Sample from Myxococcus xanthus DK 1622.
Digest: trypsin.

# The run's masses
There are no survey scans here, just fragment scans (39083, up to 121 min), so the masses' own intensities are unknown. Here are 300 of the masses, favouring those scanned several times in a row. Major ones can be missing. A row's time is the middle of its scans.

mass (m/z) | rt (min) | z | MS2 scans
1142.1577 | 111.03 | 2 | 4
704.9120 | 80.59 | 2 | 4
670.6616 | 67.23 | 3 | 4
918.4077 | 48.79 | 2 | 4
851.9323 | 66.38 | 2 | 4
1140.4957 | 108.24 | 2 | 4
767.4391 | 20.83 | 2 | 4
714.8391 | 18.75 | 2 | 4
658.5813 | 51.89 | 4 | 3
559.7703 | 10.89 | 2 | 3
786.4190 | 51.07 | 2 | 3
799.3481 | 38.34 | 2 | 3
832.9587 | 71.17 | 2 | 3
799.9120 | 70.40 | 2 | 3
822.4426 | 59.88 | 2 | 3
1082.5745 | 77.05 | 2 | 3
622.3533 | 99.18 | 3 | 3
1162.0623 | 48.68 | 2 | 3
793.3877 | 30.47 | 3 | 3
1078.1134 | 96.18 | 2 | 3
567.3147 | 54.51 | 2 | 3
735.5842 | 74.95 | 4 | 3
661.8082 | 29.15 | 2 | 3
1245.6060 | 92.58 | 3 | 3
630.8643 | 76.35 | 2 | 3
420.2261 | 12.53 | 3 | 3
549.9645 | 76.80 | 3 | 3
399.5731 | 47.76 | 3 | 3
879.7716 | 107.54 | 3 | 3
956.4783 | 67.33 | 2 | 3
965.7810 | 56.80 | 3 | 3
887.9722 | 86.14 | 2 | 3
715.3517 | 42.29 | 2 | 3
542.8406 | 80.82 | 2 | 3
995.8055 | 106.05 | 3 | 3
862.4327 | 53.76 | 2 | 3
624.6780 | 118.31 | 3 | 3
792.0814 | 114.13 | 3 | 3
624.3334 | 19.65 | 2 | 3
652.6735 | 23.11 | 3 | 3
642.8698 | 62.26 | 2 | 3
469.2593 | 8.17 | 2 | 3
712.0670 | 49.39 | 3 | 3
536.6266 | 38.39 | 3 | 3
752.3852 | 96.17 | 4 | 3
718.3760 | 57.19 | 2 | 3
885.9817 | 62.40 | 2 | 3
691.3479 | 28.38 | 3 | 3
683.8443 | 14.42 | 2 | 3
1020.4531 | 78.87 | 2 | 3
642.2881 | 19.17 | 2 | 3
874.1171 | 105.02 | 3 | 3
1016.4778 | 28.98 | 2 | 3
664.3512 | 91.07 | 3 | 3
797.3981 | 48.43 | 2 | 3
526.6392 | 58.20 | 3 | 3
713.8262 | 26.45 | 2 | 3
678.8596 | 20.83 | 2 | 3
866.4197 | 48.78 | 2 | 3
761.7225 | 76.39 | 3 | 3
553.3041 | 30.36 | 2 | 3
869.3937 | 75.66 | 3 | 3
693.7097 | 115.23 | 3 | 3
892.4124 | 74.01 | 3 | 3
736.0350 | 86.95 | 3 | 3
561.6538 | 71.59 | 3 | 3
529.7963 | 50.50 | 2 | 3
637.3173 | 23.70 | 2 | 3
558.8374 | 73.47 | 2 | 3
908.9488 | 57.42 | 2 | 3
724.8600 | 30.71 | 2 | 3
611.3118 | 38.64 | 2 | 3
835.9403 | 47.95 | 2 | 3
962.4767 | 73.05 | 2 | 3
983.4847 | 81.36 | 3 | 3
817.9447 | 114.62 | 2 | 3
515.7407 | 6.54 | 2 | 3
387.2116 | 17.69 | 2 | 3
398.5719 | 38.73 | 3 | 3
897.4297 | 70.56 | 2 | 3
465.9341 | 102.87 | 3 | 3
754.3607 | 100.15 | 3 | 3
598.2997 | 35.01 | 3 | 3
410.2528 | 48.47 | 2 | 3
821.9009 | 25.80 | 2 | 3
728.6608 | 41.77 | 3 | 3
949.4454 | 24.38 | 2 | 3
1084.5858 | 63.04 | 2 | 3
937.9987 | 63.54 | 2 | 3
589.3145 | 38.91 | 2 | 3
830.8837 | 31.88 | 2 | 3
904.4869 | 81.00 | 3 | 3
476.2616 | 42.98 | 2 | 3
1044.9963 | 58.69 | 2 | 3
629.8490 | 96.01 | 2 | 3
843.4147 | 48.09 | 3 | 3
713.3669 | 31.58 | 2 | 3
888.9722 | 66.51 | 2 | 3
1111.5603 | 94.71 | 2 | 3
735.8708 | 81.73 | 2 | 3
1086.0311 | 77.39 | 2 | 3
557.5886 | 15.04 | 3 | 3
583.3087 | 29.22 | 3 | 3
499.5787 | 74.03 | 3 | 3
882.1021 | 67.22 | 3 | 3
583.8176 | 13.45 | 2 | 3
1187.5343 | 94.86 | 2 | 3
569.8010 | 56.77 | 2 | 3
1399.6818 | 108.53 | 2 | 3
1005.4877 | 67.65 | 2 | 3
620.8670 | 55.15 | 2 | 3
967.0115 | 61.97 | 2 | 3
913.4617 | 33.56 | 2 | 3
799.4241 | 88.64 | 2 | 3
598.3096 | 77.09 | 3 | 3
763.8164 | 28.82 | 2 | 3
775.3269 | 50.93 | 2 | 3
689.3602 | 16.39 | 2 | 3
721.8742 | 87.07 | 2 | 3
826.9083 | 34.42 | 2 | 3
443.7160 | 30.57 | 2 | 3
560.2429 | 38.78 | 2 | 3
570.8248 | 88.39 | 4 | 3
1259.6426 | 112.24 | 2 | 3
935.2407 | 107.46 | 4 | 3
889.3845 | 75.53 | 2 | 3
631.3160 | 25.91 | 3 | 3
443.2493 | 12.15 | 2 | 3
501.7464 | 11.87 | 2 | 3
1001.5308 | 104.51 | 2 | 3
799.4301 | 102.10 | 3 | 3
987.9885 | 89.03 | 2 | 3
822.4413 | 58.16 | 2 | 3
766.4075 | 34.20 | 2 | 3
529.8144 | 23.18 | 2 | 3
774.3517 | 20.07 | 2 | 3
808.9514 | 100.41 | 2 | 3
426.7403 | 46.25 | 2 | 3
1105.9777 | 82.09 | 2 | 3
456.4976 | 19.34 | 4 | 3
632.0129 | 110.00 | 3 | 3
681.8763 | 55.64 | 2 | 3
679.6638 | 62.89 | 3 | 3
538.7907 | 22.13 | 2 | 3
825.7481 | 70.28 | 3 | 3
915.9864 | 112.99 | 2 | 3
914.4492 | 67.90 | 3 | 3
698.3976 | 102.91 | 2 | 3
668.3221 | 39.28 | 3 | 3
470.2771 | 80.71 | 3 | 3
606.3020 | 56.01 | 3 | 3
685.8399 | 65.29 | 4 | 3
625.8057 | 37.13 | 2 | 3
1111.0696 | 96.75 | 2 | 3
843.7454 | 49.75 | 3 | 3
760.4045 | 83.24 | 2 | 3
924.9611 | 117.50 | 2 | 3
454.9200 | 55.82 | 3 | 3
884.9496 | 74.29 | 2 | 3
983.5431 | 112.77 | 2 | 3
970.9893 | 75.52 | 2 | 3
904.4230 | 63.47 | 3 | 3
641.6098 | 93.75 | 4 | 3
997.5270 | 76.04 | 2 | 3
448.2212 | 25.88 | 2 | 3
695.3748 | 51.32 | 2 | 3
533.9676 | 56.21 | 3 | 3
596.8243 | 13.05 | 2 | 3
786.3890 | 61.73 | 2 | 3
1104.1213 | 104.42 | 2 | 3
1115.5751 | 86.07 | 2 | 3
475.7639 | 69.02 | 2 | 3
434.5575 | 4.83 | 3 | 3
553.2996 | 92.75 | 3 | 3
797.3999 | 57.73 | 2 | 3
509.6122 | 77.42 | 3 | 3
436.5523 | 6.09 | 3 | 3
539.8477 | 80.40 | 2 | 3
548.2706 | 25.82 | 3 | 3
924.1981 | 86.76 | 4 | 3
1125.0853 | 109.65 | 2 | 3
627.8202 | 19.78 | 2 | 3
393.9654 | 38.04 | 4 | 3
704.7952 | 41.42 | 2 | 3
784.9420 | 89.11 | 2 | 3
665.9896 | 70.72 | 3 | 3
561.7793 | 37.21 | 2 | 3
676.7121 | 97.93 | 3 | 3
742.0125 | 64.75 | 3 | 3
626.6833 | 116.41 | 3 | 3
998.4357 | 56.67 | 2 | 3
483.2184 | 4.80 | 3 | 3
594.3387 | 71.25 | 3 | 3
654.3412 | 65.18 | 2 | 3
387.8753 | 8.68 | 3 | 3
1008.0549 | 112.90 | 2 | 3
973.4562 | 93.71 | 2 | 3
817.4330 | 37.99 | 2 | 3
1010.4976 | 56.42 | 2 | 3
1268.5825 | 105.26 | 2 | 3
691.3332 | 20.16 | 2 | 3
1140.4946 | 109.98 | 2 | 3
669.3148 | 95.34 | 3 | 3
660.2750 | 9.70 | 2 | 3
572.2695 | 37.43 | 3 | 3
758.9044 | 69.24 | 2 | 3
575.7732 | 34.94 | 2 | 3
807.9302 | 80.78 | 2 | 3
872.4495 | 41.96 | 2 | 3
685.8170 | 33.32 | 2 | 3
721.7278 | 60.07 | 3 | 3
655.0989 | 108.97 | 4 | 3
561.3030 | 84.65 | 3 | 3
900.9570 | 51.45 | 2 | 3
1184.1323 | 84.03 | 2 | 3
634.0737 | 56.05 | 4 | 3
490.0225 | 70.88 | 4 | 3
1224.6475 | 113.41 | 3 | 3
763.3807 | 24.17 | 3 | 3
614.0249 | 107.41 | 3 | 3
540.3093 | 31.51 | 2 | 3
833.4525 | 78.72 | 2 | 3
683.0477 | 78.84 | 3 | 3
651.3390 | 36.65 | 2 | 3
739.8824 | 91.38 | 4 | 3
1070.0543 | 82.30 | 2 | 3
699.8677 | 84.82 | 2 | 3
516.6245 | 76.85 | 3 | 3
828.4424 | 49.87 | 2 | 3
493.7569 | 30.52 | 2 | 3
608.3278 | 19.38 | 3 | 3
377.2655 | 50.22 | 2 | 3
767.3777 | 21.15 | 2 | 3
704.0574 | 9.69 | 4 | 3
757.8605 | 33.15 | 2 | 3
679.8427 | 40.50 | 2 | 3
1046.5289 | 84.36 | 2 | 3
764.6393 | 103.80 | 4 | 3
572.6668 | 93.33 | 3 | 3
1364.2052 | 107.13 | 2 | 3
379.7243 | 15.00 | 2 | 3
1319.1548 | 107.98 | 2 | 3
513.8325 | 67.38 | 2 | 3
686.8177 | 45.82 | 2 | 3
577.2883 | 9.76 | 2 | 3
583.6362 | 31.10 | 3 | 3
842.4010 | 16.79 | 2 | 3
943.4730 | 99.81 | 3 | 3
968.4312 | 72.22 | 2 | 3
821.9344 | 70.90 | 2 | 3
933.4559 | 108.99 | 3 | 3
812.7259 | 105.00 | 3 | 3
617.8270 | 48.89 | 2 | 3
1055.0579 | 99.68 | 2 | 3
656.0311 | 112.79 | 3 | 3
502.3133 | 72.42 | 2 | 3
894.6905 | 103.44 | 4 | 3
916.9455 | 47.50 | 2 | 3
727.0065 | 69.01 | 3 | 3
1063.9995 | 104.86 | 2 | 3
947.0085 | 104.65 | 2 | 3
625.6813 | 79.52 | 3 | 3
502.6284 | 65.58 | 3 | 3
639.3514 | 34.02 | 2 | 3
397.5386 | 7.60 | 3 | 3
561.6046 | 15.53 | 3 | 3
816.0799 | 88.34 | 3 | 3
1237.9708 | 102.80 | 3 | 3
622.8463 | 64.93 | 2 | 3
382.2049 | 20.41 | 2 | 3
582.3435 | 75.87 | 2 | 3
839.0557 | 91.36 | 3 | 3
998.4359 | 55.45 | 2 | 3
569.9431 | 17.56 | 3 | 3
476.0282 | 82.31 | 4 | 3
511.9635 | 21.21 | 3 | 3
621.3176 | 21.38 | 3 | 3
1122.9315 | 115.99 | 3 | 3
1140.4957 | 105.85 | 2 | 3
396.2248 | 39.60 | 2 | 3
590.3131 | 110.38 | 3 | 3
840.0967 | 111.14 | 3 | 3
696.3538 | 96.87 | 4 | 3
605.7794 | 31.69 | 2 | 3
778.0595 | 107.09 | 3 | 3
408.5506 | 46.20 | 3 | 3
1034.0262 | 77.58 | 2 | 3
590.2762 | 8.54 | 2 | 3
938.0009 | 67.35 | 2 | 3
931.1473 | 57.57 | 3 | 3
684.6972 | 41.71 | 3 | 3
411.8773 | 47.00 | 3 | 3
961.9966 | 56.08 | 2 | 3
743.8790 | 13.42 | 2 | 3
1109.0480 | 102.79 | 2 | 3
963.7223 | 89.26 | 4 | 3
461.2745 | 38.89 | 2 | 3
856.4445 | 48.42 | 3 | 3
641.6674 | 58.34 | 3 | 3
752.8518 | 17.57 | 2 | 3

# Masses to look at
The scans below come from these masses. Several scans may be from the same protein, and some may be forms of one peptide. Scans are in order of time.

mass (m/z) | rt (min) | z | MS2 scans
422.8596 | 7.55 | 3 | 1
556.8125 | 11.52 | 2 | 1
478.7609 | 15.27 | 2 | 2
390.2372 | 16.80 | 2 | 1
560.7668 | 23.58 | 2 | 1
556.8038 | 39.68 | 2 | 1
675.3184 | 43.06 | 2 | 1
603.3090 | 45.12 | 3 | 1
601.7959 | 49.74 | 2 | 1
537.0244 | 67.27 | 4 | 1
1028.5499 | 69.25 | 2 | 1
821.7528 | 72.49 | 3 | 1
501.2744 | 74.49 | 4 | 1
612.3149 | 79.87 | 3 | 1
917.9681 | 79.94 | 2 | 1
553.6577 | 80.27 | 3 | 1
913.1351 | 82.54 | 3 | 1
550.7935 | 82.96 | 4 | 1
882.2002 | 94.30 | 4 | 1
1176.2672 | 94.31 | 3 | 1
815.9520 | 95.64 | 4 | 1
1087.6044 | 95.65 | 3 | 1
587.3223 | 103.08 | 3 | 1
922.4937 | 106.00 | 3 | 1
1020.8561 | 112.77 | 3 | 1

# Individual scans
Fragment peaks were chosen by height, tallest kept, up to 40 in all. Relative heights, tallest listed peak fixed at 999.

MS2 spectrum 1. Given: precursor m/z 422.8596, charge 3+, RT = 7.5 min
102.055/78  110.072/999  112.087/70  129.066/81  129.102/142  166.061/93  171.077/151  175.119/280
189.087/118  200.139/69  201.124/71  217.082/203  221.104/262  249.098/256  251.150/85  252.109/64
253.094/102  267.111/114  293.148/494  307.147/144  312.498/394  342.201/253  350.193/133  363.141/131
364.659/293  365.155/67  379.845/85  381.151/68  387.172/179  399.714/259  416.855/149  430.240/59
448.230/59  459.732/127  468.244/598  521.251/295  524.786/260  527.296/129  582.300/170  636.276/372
Assignments: 102.055 [a1], 110.072 [H immonium], 112.087 [R-NH3 immonium], 175.119 [y1], 249.098 [b2-H2O], 251.150 [LH internal], 252.109 [HN internal], 253.094 [HD internal], 267.111 [b2], 307.147 [b5-H2O^2+], 363.141 [b3-H2O], 364.659 [b6-H2O^2+], 365.155 [b6-NH3^2+], 379.845 [y9^3+], 381.151 [b3], 387.172 [y6^2+], 416.855 [precursor-H2O^3+], 521.251 [y4], 636.276 [y5]
Proposed sequence: EHNLHDVSC[Carbamidomethyl]R
Assignment confidence: firm, 99%
Source protein: UvrABC system protein A (uvrA, Q1D9R5)

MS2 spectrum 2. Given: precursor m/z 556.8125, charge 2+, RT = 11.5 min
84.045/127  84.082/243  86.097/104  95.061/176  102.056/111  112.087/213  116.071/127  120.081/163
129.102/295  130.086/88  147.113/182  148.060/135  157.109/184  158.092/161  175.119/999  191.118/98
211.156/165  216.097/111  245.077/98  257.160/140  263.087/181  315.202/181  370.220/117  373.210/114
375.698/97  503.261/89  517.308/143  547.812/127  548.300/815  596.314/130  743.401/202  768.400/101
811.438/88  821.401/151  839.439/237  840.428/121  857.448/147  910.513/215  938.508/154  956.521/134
Assignments: 84.045 [E-H2O immonium], 102.056 [E immonium], 112.087 [R-NH3 immonium], 157.109 [y1-H2O], 158.092 [y1-NH3], 175.119 [y1], 257.160 [y2-NH3], 370.220 [b3], 375.698 [b7-H2O^2+], 517.308 [y5], 547.812 [precursor-H2O^2+], 548.300 [precursor-NH3^2+], 596.314 [b5], 743.401 [y7], 768.400 [b7], 811.438 [a8], 839.439 [b8], 840.428 [y8-NH3], 857.448 [y8], 910.513 [a9], 938.508 [b9], 956.521 [y9]
Proposed sequence: RVNPEATAVR
Assignment confidence: firm, 99%
Source protein: UDP-N-acetylmuramate:L-alanyl-gamma-D-glutamyl-meso-diaminopimelate ligase (mpl, Q1DB17)

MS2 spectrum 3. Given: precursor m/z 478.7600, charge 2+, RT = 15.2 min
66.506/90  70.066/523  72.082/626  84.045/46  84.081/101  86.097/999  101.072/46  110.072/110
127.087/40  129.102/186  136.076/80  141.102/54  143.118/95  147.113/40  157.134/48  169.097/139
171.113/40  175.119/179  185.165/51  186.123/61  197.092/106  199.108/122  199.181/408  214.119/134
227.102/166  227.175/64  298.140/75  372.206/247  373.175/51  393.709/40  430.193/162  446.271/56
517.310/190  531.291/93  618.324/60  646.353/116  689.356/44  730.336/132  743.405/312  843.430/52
Compared with scan 2, the neutral mass is about 156.11 Da lighter. Recurring here: scan 2's y1, y5 and y7. Moved by the same mass: that scan's b3 to 214.119 (b2 here).
Assignments: 70.066 [P immonium], 72.082 [V immonium], 84.045 [E-H2O immonium], 143.118 [AV-CO internal], 171.113 [AV internal], 175.119 [y1], 186.123 [a2], 197.092 [b2-NH3], 199.108 [PE-CO internal], 214.119 [b2], 227.102 [PE internal], 298.140 [PEA internal], 372.206 [y7^2+], 373.175 [EATA internal], 446.271 [y4], 517.310 [y5], 646.353 [y6], 743.405 [y7]
Proposed sequence: VNPEATAVR
Assignment confidence: firm, 99%
Source protein: UDP-N-acetylmuramate:L-alanyl-gamma-D-glutamyl-meso-diaminopimelate ligase (mpl, Q1DB17)

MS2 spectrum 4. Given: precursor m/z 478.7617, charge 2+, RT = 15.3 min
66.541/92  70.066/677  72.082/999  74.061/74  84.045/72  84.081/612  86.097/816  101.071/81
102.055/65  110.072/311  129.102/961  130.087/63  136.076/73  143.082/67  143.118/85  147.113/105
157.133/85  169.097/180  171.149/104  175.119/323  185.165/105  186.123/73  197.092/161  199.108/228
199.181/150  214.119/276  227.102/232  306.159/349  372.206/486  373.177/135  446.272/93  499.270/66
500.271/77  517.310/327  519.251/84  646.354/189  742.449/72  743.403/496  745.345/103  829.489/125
The same precursor as scan 3 and at about the same time. The peaks in common include that scan's b2, y1, y4, y5, y6, y7 and y7^2+.
Assignments: 70.066 [P immonium], 72.082 [V immonium], 74.061 [T immonium], 84.045 [E-H2O immonium], 102.055 [E immonium], 175.119 [y1], 186.123 [a2], 197.092 [b2-NH3], 199.108 [PE-CO internal], 214.119 [b2], 227.102 [PE internal], 372.206 [y7^2+], 446.272 [y4], 517.310 [y5], 646.354 [y6], 743.403 [y7]
Proposed sequence: VNPEATAVR
Assignment confidence: firm, 99%
Source protein: UDP-N-acetylmuramate:L-alanyl-gamma-D-glutamyl-meso-diaminopimelate ligase (mpl, Q1DB17)

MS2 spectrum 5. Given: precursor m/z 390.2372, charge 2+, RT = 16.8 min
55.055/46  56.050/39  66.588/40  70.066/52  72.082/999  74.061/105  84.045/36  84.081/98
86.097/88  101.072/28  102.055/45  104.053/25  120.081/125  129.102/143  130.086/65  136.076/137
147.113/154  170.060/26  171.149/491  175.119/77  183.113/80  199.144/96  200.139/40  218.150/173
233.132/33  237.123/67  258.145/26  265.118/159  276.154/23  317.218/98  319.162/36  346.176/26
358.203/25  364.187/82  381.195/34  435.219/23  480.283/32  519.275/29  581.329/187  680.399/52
Assignments: 72.082 [V immonium], 74.061 [T immonium], 84.081 [K-NH3 immonium], 129.102 [y1-H2O], 130.086 [y1-NH3], 136.076 [Y immonium], 147.113 [y1], 171.149 [a2], 199.144 [b2], 200.139 [y2-H2O], 218.150 [y2], 237.123 [TY-CO internal], 265.118 [TY internal], 317.218 [y3], 346.176 [VTY-H2O internal], 364.187 [VTY internal], 480.283 [y4], 581.329 [y5], 680.399 [y6]
Proposed sequence: VVTYVAK
Assignment confidence: firm, 99%
Source protein: UDP-N-acetylmuramate:L-alanyl-gamma-D-glutamyl-meso-diaminopimelate ligase (mpl, Q1DB17)

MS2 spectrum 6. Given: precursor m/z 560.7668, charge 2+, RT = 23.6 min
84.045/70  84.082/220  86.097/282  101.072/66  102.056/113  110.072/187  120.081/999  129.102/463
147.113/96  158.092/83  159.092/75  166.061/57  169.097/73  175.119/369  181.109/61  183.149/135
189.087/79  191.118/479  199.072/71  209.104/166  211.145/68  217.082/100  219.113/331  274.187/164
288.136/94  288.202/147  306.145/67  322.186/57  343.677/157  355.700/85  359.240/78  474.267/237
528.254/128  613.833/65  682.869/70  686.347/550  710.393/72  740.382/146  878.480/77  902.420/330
Assignments: 84.045 [E-H2O immonium], 102.056 [E immonium], 120.081 [F immonium], 158.092 [y1-NH3], 175.119 [y1], 189.087 [SE-CO internal], 191.118 [a2], 199.072 [SE-H2O internal], 217.082 [SE internal], 219.113 [b2], 274.187 [y2], 288.136 [b3-H2O], 306.145 [b3], 343.677 [y6^2+], 474.267 [y4], 686.347 [y6], 902.420 [y8]
Proposed sequence: FASEPDAEVR
Assignment confidence: firm, 99%
Source protein: UvrABC system protein A (uvrA, Q1D9R5)

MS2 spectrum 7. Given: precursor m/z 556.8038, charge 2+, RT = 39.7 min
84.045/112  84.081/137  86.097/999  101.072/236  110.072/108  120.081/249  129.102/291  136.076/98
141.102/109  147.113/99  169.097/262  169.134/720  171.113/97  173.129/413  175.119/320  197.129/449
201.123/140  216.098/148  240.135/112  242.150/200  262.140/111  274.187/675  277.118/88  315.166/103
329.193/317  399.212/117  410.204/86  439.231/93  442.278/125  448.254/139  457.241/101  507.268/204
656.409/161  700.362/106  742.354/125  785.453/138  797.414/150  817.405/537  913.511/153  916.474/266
Assignments: 84.045 [E-H2O immonium], 86.097 [L/I immonium], 169.134 [a2], 175.119 [y1], 197.129 [b2], 274.187 [y2], 507.268 [y9^2+], 817.405 [y7], 916.474 [y8]
Proposed sequence: VPVGEELDVR
Assignment confidence: firm, 99%
Source protein: UDP-N-acetylmuramate:L-alanyl-gamma-D-glutamyl-meso-diaminopimelate ligase (mpl, Q1DB17)
Apparently also in the isolation window: TVQETLLPGR (2+), giving 201.123 [b2], 329.193 [y3], 442.278 [y4], 656.409 [y6], 785.453 [y7], 913.511 [y8]

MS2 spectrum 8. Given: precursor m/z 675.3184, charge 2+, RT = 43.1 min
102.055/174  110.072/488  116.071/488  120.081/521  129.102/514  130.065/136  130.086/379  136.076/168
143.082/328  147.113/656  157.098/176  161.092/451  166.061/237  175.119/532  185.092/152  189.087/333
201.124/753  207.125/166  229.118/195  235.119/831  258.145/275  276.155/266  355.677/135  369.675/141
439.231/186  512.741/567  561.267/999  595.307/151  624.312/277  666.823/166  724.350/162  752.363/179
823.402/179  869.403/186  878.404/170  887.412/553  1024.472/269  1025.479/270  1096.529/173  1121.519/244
Assignments: 102.055 [E immonium], 110.072 [H immonium], 120.081 [F immonium], 129.102 [y1-H2O], 130.086 [y1-NH3], 136.076 [Y immonium], 147.113 [y1], 201.124 [a2], 207.125 [PH-CO internal], 229.118 [b2], 235.119 [PH internal], 258.145 [y2-H2O], 276.155 [y2], 512.741 [y8^2+], 561.267 [y9^2+], 595.307 [y5], 724.350 [y6], 869.403 [y7-H2O], 887.412 [y7], 1024.472 [y8], 1025.479 [y8 13C], 1121.519 [y9]
Proposed sequence: DLPHYEATFEK
Assignment confidence: good, 90%
Source protein: UDP-N-acetylmuramate:L-alanyl-gamma-D-glutamyl-meso-diaminopimelate ligase (mpl, Q1DB17)

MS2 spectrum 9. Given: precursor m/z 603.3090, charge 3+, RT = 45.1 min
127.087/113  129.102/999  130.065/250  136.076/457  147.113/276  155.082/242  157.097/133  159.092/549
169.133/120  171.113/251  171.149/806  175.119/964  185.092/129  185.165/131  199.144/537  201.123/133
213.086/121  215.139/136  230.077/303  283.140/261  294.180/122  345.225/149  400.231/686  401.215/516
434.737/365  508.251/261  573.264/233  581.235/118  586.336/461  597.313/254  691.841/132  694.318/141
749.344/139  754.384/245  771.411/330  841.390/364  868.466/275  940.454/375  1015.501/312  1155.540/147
Assignments: 175.119 [y1], 283.140 [PGQ internal], 400.231 [y3], 434.737 [y8^2+], 581.235 [b6], 586.336 [y5], 597.313 [precursor-H2O^3+], 694.318 [b7], 754.384 [y7-NH3], 771.411 [y7], 841.390 [b8], 868.466 [y8], 940.454 [b9]
Proposed sequence: ADGEAHLFVPGQSVPQR
Assignment confidence: firm, 99%
Source protein: UvrABC system protein A (uvrA, Q1D9R5)

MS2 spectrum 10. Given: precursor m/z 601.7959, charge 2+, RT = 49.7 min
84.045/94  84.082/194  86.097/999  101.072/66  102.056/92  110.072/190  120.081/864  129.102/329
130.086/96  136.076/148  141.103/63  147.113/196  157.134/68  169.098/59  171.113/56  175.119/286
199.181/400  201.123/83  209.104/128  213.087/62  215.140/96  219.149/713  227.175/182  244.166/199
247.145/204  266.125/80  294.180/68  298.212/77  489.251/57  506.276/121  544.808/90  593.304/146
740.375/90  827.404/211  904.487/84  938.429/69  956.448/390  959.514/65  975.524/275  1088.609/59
Assignments: 84.045 [E-H2O immonium], 102.056 [E immonium], 120.081 [F immonium], 136.076 [Y immonium], 175.119 [y1], 219.149 [a2], 247.145 [b2], 489.251 [y4-NH3], 506.276 [y4], 593.304 [y5], 740.375 [y6], 827.404 [y7], 938.429 [y8-H2O], 956.448 [y8]
Proposed sequence: FVESFSPYAR
Assignment confidence: firm, 99%
Source protein: UvrABC system protein A (uvrA, Q1D9R5)

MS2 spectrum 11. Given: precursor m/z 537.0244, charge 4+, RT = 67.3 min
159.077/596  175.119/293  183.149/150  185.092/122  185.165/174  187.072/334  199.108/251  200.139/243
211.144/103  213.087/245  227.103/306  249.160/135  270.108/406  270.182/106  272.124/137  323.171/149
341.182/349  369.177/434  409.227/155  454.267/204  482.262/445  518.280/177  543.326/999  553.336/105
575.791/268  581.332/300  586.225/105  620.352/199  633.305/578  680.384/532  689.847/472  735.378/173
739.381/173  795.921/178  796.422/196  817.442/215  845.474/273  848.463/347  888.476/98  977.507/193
Assignments: 159.077 [a2], 175.119 [y1], 185.092 [PD-CO internal], 187.072 [b2], 199.108 [PT internal], 213.087 [PD internal], 227.103 [EP internal], 270.108 [PDG internal], 270.182 [GVL internal], 272.124 [DGV internal], 369.177 [PDGV internal], 409.227 [y7^2+], 482.262 [PDGVL internal], 518.280 [y9^2+], 543.326 [y5], 575.791 [y10^2+], 581.332 [PDGVLV internal], 633.305 [y11^2+], 680.384 [y6], 689.847 [y12^2+], 739.381 [y13^2+], 795.921 [y14^2+], 796.422 [y14^2+ 13C], 817.442 [y7], 888.476 [y8]
Proposed sequence: GEPDGVLVIDDFAHHPTAVR
Assignment confidence: firm, 99%
Source protein: UDP-N-acetylmuramate:L-alanyl-gamma-D-glutamyl-meso-diaminopimelate ligase (mpl, Q1DB17)

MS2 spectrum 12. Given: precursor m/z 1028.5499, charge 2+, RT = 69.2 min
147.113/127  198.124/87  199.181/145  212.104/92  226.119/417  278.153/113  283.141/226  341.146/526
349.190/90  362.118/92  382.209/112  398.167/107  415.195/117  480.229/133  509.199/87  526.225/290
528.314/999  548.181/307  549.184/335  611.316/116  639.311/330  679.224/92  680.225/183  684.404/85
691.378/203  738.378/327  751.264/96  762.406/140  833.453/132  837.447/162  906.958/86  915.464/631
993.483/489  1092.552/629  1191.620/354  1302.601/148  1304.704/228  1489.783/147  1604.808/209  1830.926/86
Assignments: 147.113 [y1], 198.124 [PQ-CO internal], 199.181 [a2], 212.104 [PN internal], 226.119 [PQ internal], 283.141 [PNA internal], 341.146 [PQD internal], 382.209 [PNAV internal], 398.167 [PQDG internal], 526.225 [PQDGQ internal], 528.314 [y5], 639.311 [PQDGQL internal], 691.378 [y6], 833.453 [y8], 906.958 [y17-NH3^2+], 915.464 [y17^2+], 993.483 [y9], 1092.552 [y10], 1191.620 [y11], 1304.704 [y12], 1489.783 [y14], 1604.808 [y15]
Proposed sequence: LIPQDGQLVVC[Carbamidomethyl]AAYPNAVK
Assignment confidence: firm, 99%
Source protein: UDP-N-acetylmuramate:L-alanyl-gamma-D-glutamyl-meso-diaminopimelate ligase (mpl, Q1DB17)

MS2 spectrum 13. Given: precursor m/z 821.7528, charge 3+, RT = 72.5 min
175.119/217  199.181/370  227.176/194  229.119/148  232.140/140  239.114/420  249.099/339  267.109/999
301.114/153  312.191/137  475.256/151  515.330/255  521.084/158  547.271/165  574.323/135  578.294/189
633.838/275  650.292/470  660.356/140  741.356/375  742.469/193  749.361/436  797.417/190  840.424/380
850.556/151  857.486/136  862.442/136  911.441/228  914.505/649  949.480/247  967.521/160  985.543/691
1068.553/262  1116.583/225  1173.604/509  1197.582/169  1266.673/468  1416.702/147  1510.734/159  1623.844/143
Assignments: 229.119 [LD internal], 239.114 [a2], 249.099 [b2-H2O], 267.109 [b2], 312.191 [PTL internal], 475.256 [y9-H2O^2+], 547.271 [y5], 574.323 [PTLYV internal], 578.294 [b5], 633.838 [y12^2+], 660.356 [y6], 741.356 [b6], 797.417 [y7], 840.424 [b7], 967.521 [y9], 1197.582 [b10], 1266.673 [y12], 1510.734 [y14]
Proposed sequence: HEPTLYVLDEPTTGLHLGDVEK
Assignment confidence: firm, 99%
Source protein: UvrABC system protein A (uvrA, Q1D9R5)

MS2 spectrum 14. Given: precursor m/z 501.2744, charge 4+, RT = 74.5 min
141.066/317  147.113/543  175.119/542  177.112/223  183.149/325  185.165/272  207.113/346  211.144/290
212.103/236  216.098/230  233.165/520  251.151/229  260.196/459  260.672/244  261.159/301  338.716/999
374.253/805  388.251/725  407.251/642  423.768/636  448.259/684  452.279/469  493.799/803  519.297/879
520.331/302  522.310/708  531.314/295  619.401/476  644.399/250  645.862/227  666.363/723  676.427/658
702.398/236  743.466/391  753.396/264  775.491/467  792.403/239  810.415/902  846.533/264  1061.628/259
Assignments: 147.113 [y1], 216.098 [GTG internal], 251.151 [IH internal], 260.196 [y2], 260.672 [b4^2+], 338.716 [b6^2+], 388.251 [b7^2+], 407.251 [b3], 423.768 [b8^2+], 448.259 [y4], 452.279 [b9^2+], 493.799 [b10-H2O^2+], 519.297 [y5], 520.331 [b4], 522.310 [b11-H2O^2+], 531.314 [b11^2+], 619.401 [b5], 666.363 [y6], 676.427 [b6], 753.396 [y7], 775.491 [b7], 792.403 [y8-H2O], 810.415 [y8], 846.533 [b8], 1061.628 [b11]
Proposed sequence: RIHLVGVAGTGMGSFAGMLK
Assignment confidence: firm, 99%
Source protein: UDP-N-acetylmuramate:L-alanyl-gamma-D-glutamyl-meso-diaminopimelate ligase (mpl, Q1DB17)

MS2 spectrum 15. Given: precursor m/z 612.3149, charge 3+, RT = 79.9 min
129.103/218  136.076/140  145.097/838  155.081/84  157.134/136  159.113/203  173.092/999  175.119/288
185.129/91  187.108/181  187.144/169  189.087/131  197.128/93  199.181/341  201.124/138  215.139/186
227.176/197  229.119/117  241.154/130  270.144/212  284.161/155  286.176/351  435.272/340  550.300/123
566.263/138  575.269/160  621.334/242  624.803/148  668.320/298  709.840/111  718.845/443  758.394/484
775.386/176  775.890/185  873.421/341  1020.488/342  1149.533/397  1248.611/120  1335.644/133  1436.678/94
Assignments: 145.097 [a2], 155.081 [b2-H2O], 157.134 [AI-CO internal], 159.113 [SV-CO internal], 173.092 [b2], 175.119 [y1], 185.129 [AI internal], 187.108 [SV internal], 187.144 [LT-CO internal], 189.087 [TS internal], 197.128 [LT-H2O internal], 199.181 [IL-CO internal], 201.124 [VE-CO internal], 215.139 [LT internal], 227.176 [IL internal], 229.119 [VE internal], 286.176 [b3], 435.272 [y3], 550.300 [y4], 566.263 [y9-H2O^2+], 575.269 [y9^2+], 621.334 [y5], 624.803 [y10^2+], 668.320 [y11^2+], 709.840 [y12-H2O^2+], 718.845 [y12^2+], 758.394 [y6], 775.386 [y13^2+], 775.890 [y13^2+ 13C], 873.421 [y7], 1020.488 [y8], 1149.533 [y9], 1248.611 [y10], 1335.644 [y11], 1436.678 [y12]
Proposed sequence: TAILTSVEFDHADIFR
Assignment confidence: firm, 99%
Source protein: UDP-N-acetylmuramate:L-alanyl-gamma-D-glutamyl-meso-diaminopimelate ligase (mpl, Q1DB17)

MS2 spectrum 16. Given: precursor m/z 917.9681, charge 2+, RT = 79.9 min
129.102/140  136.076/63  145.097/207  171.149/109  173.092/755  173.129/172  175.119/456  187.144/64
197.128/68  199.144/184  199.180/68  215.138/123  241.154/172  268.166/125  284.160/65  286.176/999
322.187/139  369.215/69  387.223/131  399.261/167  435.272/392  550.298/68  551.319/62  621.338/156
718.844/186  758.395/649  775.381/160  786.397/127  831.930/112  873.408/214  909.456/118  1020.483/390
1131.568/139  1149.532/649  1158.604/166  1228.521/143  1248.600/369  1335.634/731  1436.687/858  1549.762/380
The same neutral mass as scan 15, at another charge and at about the same time. Recurring here: scan 15's y6, y8, y9, y10, y11, y12, y12^2+ and y13^2+.
Assignments: 145.097 [a2], 173.092 [b2], 175.119 [y1], 187.144 [LT-CO internal], 197.128 [LT-H2O internal], 215.138 [LT internal], 268.166 [b3-H2O], 286.176 [b3], 322.187 [y2], 399.261 [b4], 435.272 [y3], 550.298 [y4], 621.338 [y5], 718.844 [y12^2+], 758.395 [y6], 775.381 [y13^2+], 831.930 [y14^2+], 909.456 [precursor-NH3^2+], 1020.483 [y8], 1149.532 [y9], 1248.600 [y10], 1335.634 [y11], 1436.687 [y12], 1549.762 [y13]
Proposed sequence: TAILTSVEFDHADIFR
Assignment confidence: firm, 99%
Source protein: UDP-N-acetylmuramate:L-alanyl-gamma-D-glutamyl-meso-diaminopimelate ligase (mpl, Q1DB17)

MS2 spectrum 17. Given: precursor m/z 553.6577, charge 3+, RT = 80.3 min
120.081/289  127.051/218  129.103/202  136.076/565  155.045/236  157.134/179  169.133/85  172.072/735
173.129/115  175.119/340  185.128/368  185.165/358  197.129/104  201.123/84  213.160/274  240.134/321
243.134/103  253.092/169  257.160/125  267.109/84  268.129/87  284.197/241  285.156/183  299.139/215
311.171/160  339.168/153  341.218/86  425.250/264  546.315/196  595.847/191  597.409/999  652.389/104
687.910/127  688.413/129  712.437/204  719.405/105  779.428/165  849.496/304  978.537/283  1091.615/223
Assignments: 155.045 [b2-NH3], 157.134 [IA-CO internal], 172.072 [b2], 175.119 [y1], 185.128 [IA internal], 185.165 [LV-CO internal], 213.160 [LV internal], 243.134 [IE internal], 253.092 [HD internal], 257.160 [a3], 267.109 [EH internal], 268.129 [b3-NH3], 284.197 [ALV internal], 285.156 [b3], 339.168 [b4-NH3], 425.250 [y7^2+], 546.315 [y9^2+], 595.847 [y10^2+], 597.409 [y5], 652.389 [y11^2+], 687.910 [y12^2+], 688.413 [y12^2+ 13C], 712.437 [y6], 849.496 [y7], 978.537 [y8], 1091.615 [y9]
Proposed sequence: GNIALVIEHDPLVIR
Assignment confidence: firm, 99%
Source protein: UvrABC system protein A (uvrA, Q1D9R5)

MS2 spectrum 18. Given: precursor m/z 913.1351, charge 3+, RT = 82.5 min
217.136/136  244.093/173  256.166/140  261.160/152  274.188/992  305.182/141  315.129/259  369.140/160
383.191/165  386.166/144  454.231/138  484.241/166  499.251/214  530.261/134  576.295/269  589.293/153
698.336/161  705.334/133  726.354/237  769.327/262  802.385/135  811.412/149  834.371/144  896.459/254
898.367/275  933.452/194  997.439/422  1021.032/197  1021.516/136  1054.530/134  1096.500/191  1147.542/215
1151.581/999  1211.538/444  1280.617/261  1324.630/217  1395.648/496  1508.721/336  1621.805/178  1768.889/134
Assignments: 244.093 [NE internal], 256.166 [b3], 261.160 [LF internal], 274.188 [y2], 315.129 [ANE internal], 386.166 [ANEA internal], 499.251 [b5], 576.295 [y11^2+], 589.293 [y5], 726.354 [y6], 811.412 [y15^2+], 896.459 [y8], 1054.530 [y10], 1151.581 [y11], 1280.617 [y12], 1395.648 [y13], 1508.721 [y14], 1621.805 [y15], 1768.889 [y16]
Proposed sequence: ALANEAQGTLFLIDEPSAGLHAEDVR
Assignment confidence: firm, 99%
Source protein: UvrABC system protein A (uvrA, Q1D9R5)

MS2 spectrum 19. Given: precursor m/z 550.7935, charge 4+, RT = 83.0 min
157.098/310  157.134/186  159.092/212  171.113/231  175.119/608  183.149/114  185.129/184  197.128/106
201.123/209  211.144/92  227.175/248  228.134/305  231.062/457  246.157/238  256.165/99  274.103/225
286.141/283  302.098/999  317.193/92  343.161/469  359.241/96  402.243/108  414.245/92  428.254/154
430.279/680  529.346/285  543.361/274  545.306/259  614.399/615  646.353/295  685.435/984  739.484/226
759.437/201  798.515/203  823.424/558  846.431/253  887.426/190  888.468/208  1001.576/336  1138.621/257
Assignments: 157.098 [b2], 159.092 [W immonium], 175.119 [y1], 228.134 [GGL internal], 246.157 [y2], 256.165 [ALA internal], 286.141 [GLD internal], 343.161 [GGLD internal], 359.241 [y3], 430.279 [y4], 545.306 [y5], 646.353 [y6], 759.437 [y7], 823.424 [y14^2+], 1138.621 [y10]
Proposed sequence: VGGLDLPSWHHLELTDALAR
Assignment confidence: firm, 99%
Source protein: UvrABC system protein A (uvrA, Q1D9R5)

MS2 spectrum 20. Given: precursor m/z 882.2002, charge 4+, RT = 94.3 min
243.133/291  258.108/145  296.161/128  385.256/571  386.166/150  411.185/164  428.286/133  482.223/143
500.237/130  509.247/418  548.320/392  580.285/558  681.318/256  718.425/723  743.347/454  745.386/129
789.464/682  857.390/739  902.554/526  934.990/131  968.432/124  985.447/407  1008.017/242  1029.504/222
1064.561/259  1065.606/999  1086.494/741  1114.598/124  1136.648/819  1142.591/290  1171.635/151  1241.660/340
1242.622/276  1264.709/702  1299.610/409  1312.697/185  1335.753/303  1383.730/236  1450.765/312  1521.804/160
Assignments: 509.247 [y4], 580.285 [y5], 743.347 [y6], 857.390 [y7], 985.447 [y8], 1008.017 [b20^2+], 1029.504 [b10], 1064.561 [b21^2+], 1086.494 [y9], 1114.598 [a11], 1142.591 [b11], 1241.660 [b12], 1299.610 [y12], 1312.697 [b13], 1383.730 [b14]
Proposed sequence: TTTSSLMAHVLVAAGKDPSFLVGGVTQNYAGNYR
Assignment confidence: good, 90%
Source protein: UDP-N-acetylmuramate:L-alanyl-gamma-D-glutamyl-meso-diaminopimelate ligase (mpl, Q1DB17)
Apparently also in the isolation window: ELADAQAYLAGLYPLR (2+), giving 243.133 [b2], 385.256 [y3], 500.237 [b5], 548.320 [y4], 718.425 [y6], 789.464 [y7], 1065.606 [y9], 1136.648 [y10], 1264.709 [y11], 1450.765 [y13], 1521.804 [y14]

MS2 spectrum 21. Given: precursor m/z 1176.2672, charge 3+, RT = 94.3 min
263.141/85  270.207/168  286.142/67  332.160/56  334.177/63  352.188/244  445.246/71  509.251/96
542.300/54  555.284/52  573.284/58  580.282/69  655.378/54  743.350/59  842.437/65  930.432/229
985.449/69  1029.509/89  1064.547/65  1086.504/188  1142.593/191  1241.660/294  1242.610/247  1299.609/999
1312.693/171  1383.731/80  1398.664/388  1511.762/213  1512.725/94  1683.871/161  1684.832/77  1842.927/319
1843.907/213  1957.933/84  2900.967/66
Assignments: 286.142 [b3-H2O], 332.160 [PSF internal], 445.246 [PSFL internal], 509.251 [y4], 573.284 [b6-H2O], 580.282 [y5], 743.350 [y6], 842.437 [b17^2+], 930.432 [b9], 985.449 [y8], 1029.509 [b10], 1064.547 [b21^2+], 1086.504 [y9], 1142.593 [b11], 1241.660 [b12], 1242.610 [y11], 1299.609 [y12], 1312.693 [b13], 1383.731 [b14], 1398.664 [y13], 1511.762 [y14], 1683.871 [b17], 1842.927 [y17], 1957.933 [y18]
Proposed sequence: TTTSSLMAHVLVAAGKDPSFLVGGVTQNYAGNYR isolated at M+1
Assignment confidence: firm, 99%
Source protein: UDP-N-acetylmuramate:L-alanyl-gamma-D-glutamyl-meso-diaminopimelate ligase (mpl, Q1DB17)

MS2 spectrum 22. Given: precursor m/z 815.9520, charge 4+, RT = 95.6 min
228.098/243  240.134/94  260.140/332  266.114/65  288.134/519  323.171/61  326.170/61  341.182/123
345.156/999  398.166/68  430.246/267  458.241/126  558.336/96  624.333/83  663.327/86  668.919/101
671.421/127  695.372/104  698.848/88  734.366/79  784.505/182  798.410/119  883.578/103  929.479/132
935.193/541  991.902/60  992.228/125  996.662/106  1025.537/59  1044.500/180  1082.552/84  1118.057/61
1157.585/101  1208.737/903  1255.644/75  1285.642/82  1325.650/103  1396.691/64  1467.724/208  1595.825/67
Assignments: 240.134 [PAA internal], 260.140 [a2], 288.134 [b2], 326.170 [PDL internal], 341.182 [KPD internal], 345.156 [b3], 430.246 [a4], 458.241 [b4], 558.336 [y5], 668.919 [y12^2+], 671.421 [y6], 784.505 [y7], 798.410 [b8], 883.578 [y8], 935.193 [y26^3+], 996.662 [y9], 1208.737 [y11]
Proposed sequence: TWGIPAATPYRPENLDAAKPDLVIIGNVIR
Assignment confidence: good, 90%
Source protein: UDP-N-acetylmuramate:L-alanyl-gamma-D-glutamyl-meso-diaminopimelate ligase (mpl, Q1DB17)

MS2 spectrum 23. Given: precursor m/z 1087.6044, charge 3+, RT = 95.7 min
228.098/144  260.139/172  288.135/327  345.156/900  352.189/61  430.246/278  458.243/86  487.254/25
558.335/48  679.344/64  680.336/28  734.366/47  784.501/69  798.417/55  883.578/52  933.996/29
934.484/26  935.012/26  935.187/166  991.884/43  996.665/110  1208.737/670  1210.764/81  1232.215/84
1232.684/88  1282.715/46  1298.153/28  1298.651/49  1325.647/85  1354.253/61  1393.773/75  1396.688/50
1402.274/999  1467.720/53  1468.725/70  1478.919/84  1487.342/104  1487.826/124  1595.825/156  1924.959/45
Same neutral mass as scan 22, in a different charge state and at about the same time. Recurring here: that scan's b3, b4, b8, y5, y7, y8, y9 and y11.
Assignments: 260.139 [a2], 288.135 [b2], 345.156 [b3], 430.246 [a4], 458.243 [b4], 558.335 [y5], 679.344 [b7-H2O], 784.501 [y7], 798.417 [b8], 883.578 [y8], 996.665 [y9], 1208.737 [y11], 1282.715 [y23^2+], 1393.773 [y26-NH3^2+], 1402.274 [y26^2+], 1478.919 [y14], 1487.342 [y28^2+], 1924.959 [b18]
Proposed sequence: TWGIPAATPYRPENLDAAKPDLVIIGNVIR
Assignment confidence: good, 90%
Source protein: UDP-N-acetylmuramate:L-alanyl-gamma-D-glutamyl-meso-diaminopimelate ligase (mpl, Q1DB17)

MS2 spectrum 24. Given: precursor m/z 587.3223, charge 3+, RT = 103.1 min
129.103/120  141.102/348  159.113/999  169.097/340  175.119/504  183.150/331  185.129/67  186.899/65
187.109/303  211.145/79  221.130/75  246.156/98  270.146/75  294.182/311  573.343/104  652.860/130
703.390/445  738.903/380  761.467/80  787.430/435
Assignments: 159.113 [a2], 169.097 [b2-H2O], 175.119 [y1], 187.109 [b2], 270.146 [PAT internal], 573.343 [y4], 652.860 [y10^2+], 703.390 [y11^2+], 738.903 [y12^2+], 787.430 [y13^2+]
Proposed sequence: SVPATFLGIWDELRR
Assignment confidence: good, 90%
Source protein: UvrABC system protein A (uvrA, Q1D9R5)

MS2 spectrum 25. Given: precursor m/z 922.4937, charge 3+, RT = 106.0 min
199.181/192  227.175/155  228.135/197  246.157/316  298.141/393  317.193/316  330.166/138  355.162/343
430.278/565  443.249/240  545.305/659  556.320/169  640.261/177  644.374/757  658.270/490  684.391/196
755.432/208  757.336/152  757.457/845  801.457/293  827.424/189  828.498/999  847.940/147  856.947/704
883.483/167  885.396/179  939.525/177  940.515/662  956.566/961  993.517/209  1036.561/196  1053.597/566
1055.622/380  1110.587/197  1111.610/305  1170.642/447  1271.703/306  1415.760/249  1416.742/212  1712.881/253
Assignments: 199.181 [a2], 227.175 [b2], 228.135 [VQ internal], 246.157 [y2], 298.141 [PAE internal], 317.193 [y3], 330.166 [ITD internal], 355.162 [PAEG internal], 430.278 [y4], 443.249 [b4], 545.305 [y5], 644.374 [y6], 684.391 [b6], 755.432 [b7], 757.457 [y7], 828.498 [y8], 847.940 [y17-H2O^2+], 856.947 [y17^2+], 883.483 [b8], 939.525 [y9-NH3], 940.515 [b9], 956.566 [y9], 1036.561 [b10-NH3], 1053.597 [b10], 1055.622 [y10], 1170.642 [y11], 1271.703 [y12], 1415.760 [y14], 1712.881 [y17]
Proposed sequence: LITDLQAQGIPAEGSTDVQALVDLAAR
Assignment confidence: firm, 99%
Source protein: UDP-N-acetylmuramate:L-alanyl-gamma-D-glutamyl-meso-diaminopimelate ligase (mpl, Q1DB17)

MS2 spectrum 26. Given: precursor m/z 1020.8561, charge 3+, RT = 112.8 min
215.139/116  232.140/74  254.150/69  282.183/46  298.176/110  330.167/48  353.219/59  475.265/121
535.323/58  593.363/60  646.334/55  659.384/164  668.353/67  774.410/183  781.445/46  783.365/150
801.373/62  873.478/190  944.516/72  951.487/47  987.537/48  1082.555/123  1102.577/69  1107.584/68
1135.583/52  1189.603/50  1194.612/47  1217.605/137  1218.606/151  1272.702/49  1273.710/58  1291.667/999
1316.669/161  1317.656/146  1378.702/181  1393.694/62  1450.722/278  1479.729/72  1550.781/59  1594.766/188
Assignments: 215.139 [TL internal], 232.140 [y2], 282.183 [LPA internal], 298.176 [SLP internal], 330.167 [TLD internal], 353.219 [PAIA internal], 475.265 [y5], 646.334 [y13^2+], 659.384 [y7], 774.410 [y8], 783.365 [b9-H2O], 801.373 [b9], 873.478 [y9], 944.516 [y10], 1082.555 [b12], 1107.584 [y11], 1135.583 [b13-H2O], 1194.612 [y12], 1291.667 [y13], 1378.702 [y14], 1479.729 [y15], 1594.766 [y16]
Proposed sequence: GQGDAATSLPAIAVTLDTSPSYAVDALTAAGR
Assignment confidence: good, 90%
Source protein: Uncharacterized protein (MXAN_0711, Q1DEE4)

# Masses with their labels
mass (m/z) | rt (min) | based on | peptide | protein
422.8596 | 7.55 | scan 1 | EHNLHDVSC[Carbamidomethyl]R | uvrA
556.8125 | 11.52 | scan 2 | RVNPEATAVR | mpl
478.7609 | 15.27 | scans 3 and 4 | VNPEATAVR | mpl
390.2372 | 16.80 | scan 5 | VVTYVAK | mpl
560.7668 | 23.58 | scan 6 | FASEPDAEVR | uvrA
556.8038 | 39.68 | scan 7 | VPVGEELDVR | mpl
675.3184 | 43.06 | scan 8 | DLPHYEATFEK | mpl
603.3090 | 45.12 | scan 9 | ADGEAHLFVPGQSVPQR | uvrA
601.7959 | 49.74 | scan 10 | FVESFSPYAR | uvrA
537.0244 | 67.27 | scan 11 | GEPDGVLVIDDFAHHPTAVR | mpl
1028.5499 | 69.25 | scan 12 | LIPQDGQLVVC[Carbamidomethyl]AAYPNAVK | mpl
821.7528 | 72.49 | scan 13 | HEPTLYVLDEPTTGLHLGDVEK | uvrA
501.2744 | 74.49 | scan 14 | RIHLVGVAGTGMGSFAGMLK | mpl
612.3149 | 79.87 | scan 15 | TAILTSVEFDHADIFR | mpl
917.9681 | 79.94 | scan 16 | TAILTSVEFDHADIFR | mpl
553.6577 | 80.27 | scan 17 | GNIALVIEHDPLVIR | uvrA
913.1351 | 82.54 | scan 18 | ALANEAQGTLFLIDEPSAGLHAEDVR | uvrA
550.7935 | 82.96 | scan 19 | VGGLDLPSWHHLELTDALAR | uvrA
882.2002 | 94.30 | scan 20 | TTTSSLMAHVLVAAGKDPSFLVGGVTQNYAGNYR | mpl
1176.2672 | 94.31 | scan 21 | TTTSSLMAHVLVAAGKDPSFLVGGVTQNYAGNYR isolated at M+1 | mpl
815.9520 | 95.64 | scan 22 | TWGIPAATPYRPENLDAAKPDLVIIGNVIR | mpl
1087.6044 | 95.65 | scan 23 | TWGIPAATPYRPENLDAAKPDLVIIGNVIR | mpl
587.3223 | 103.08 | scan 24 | SVPATFLGIWDELRR | uvrA
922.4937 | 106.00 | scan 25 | LITDLQAQGIPAEGSTDVQALVDLAAR | mpl
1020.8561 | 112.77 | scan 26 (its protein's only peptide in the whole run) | GQGDAATSLPAIAVTLDTSPSYAVDALTAAGR | Uncharacterized protein (Q1DEE4) (rests on one peptide)

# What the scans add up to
- Scans 1, 6, 9, 10, 13, 17, 18, 19 and 24: 9 peptides of UvrABC system protein A (uvrA, Q1D9R5). These scans cover residues 53-62, 229-245, 409-428, 521-535, 694-703, 822-847, 944-953, 1511-1525 and 1663-1684 of its 1767 residues.
- Scans 2, 3, 4, 5, 7, 8, 11, 12, 14, 15, 16, 20, 21, 22, 23 and 25: 12 peptides of UDP-N-acetylmuramate:L-alanyl-gamma-D-glutamyl-meso-diaminopimelate ligase (mpl, Q1DB17). These scans cover residues 3-22, 45-84, 117-150, 182-208, 212-230, 240-246, 327-346, 402-411 and 413-439 of its 474 residues.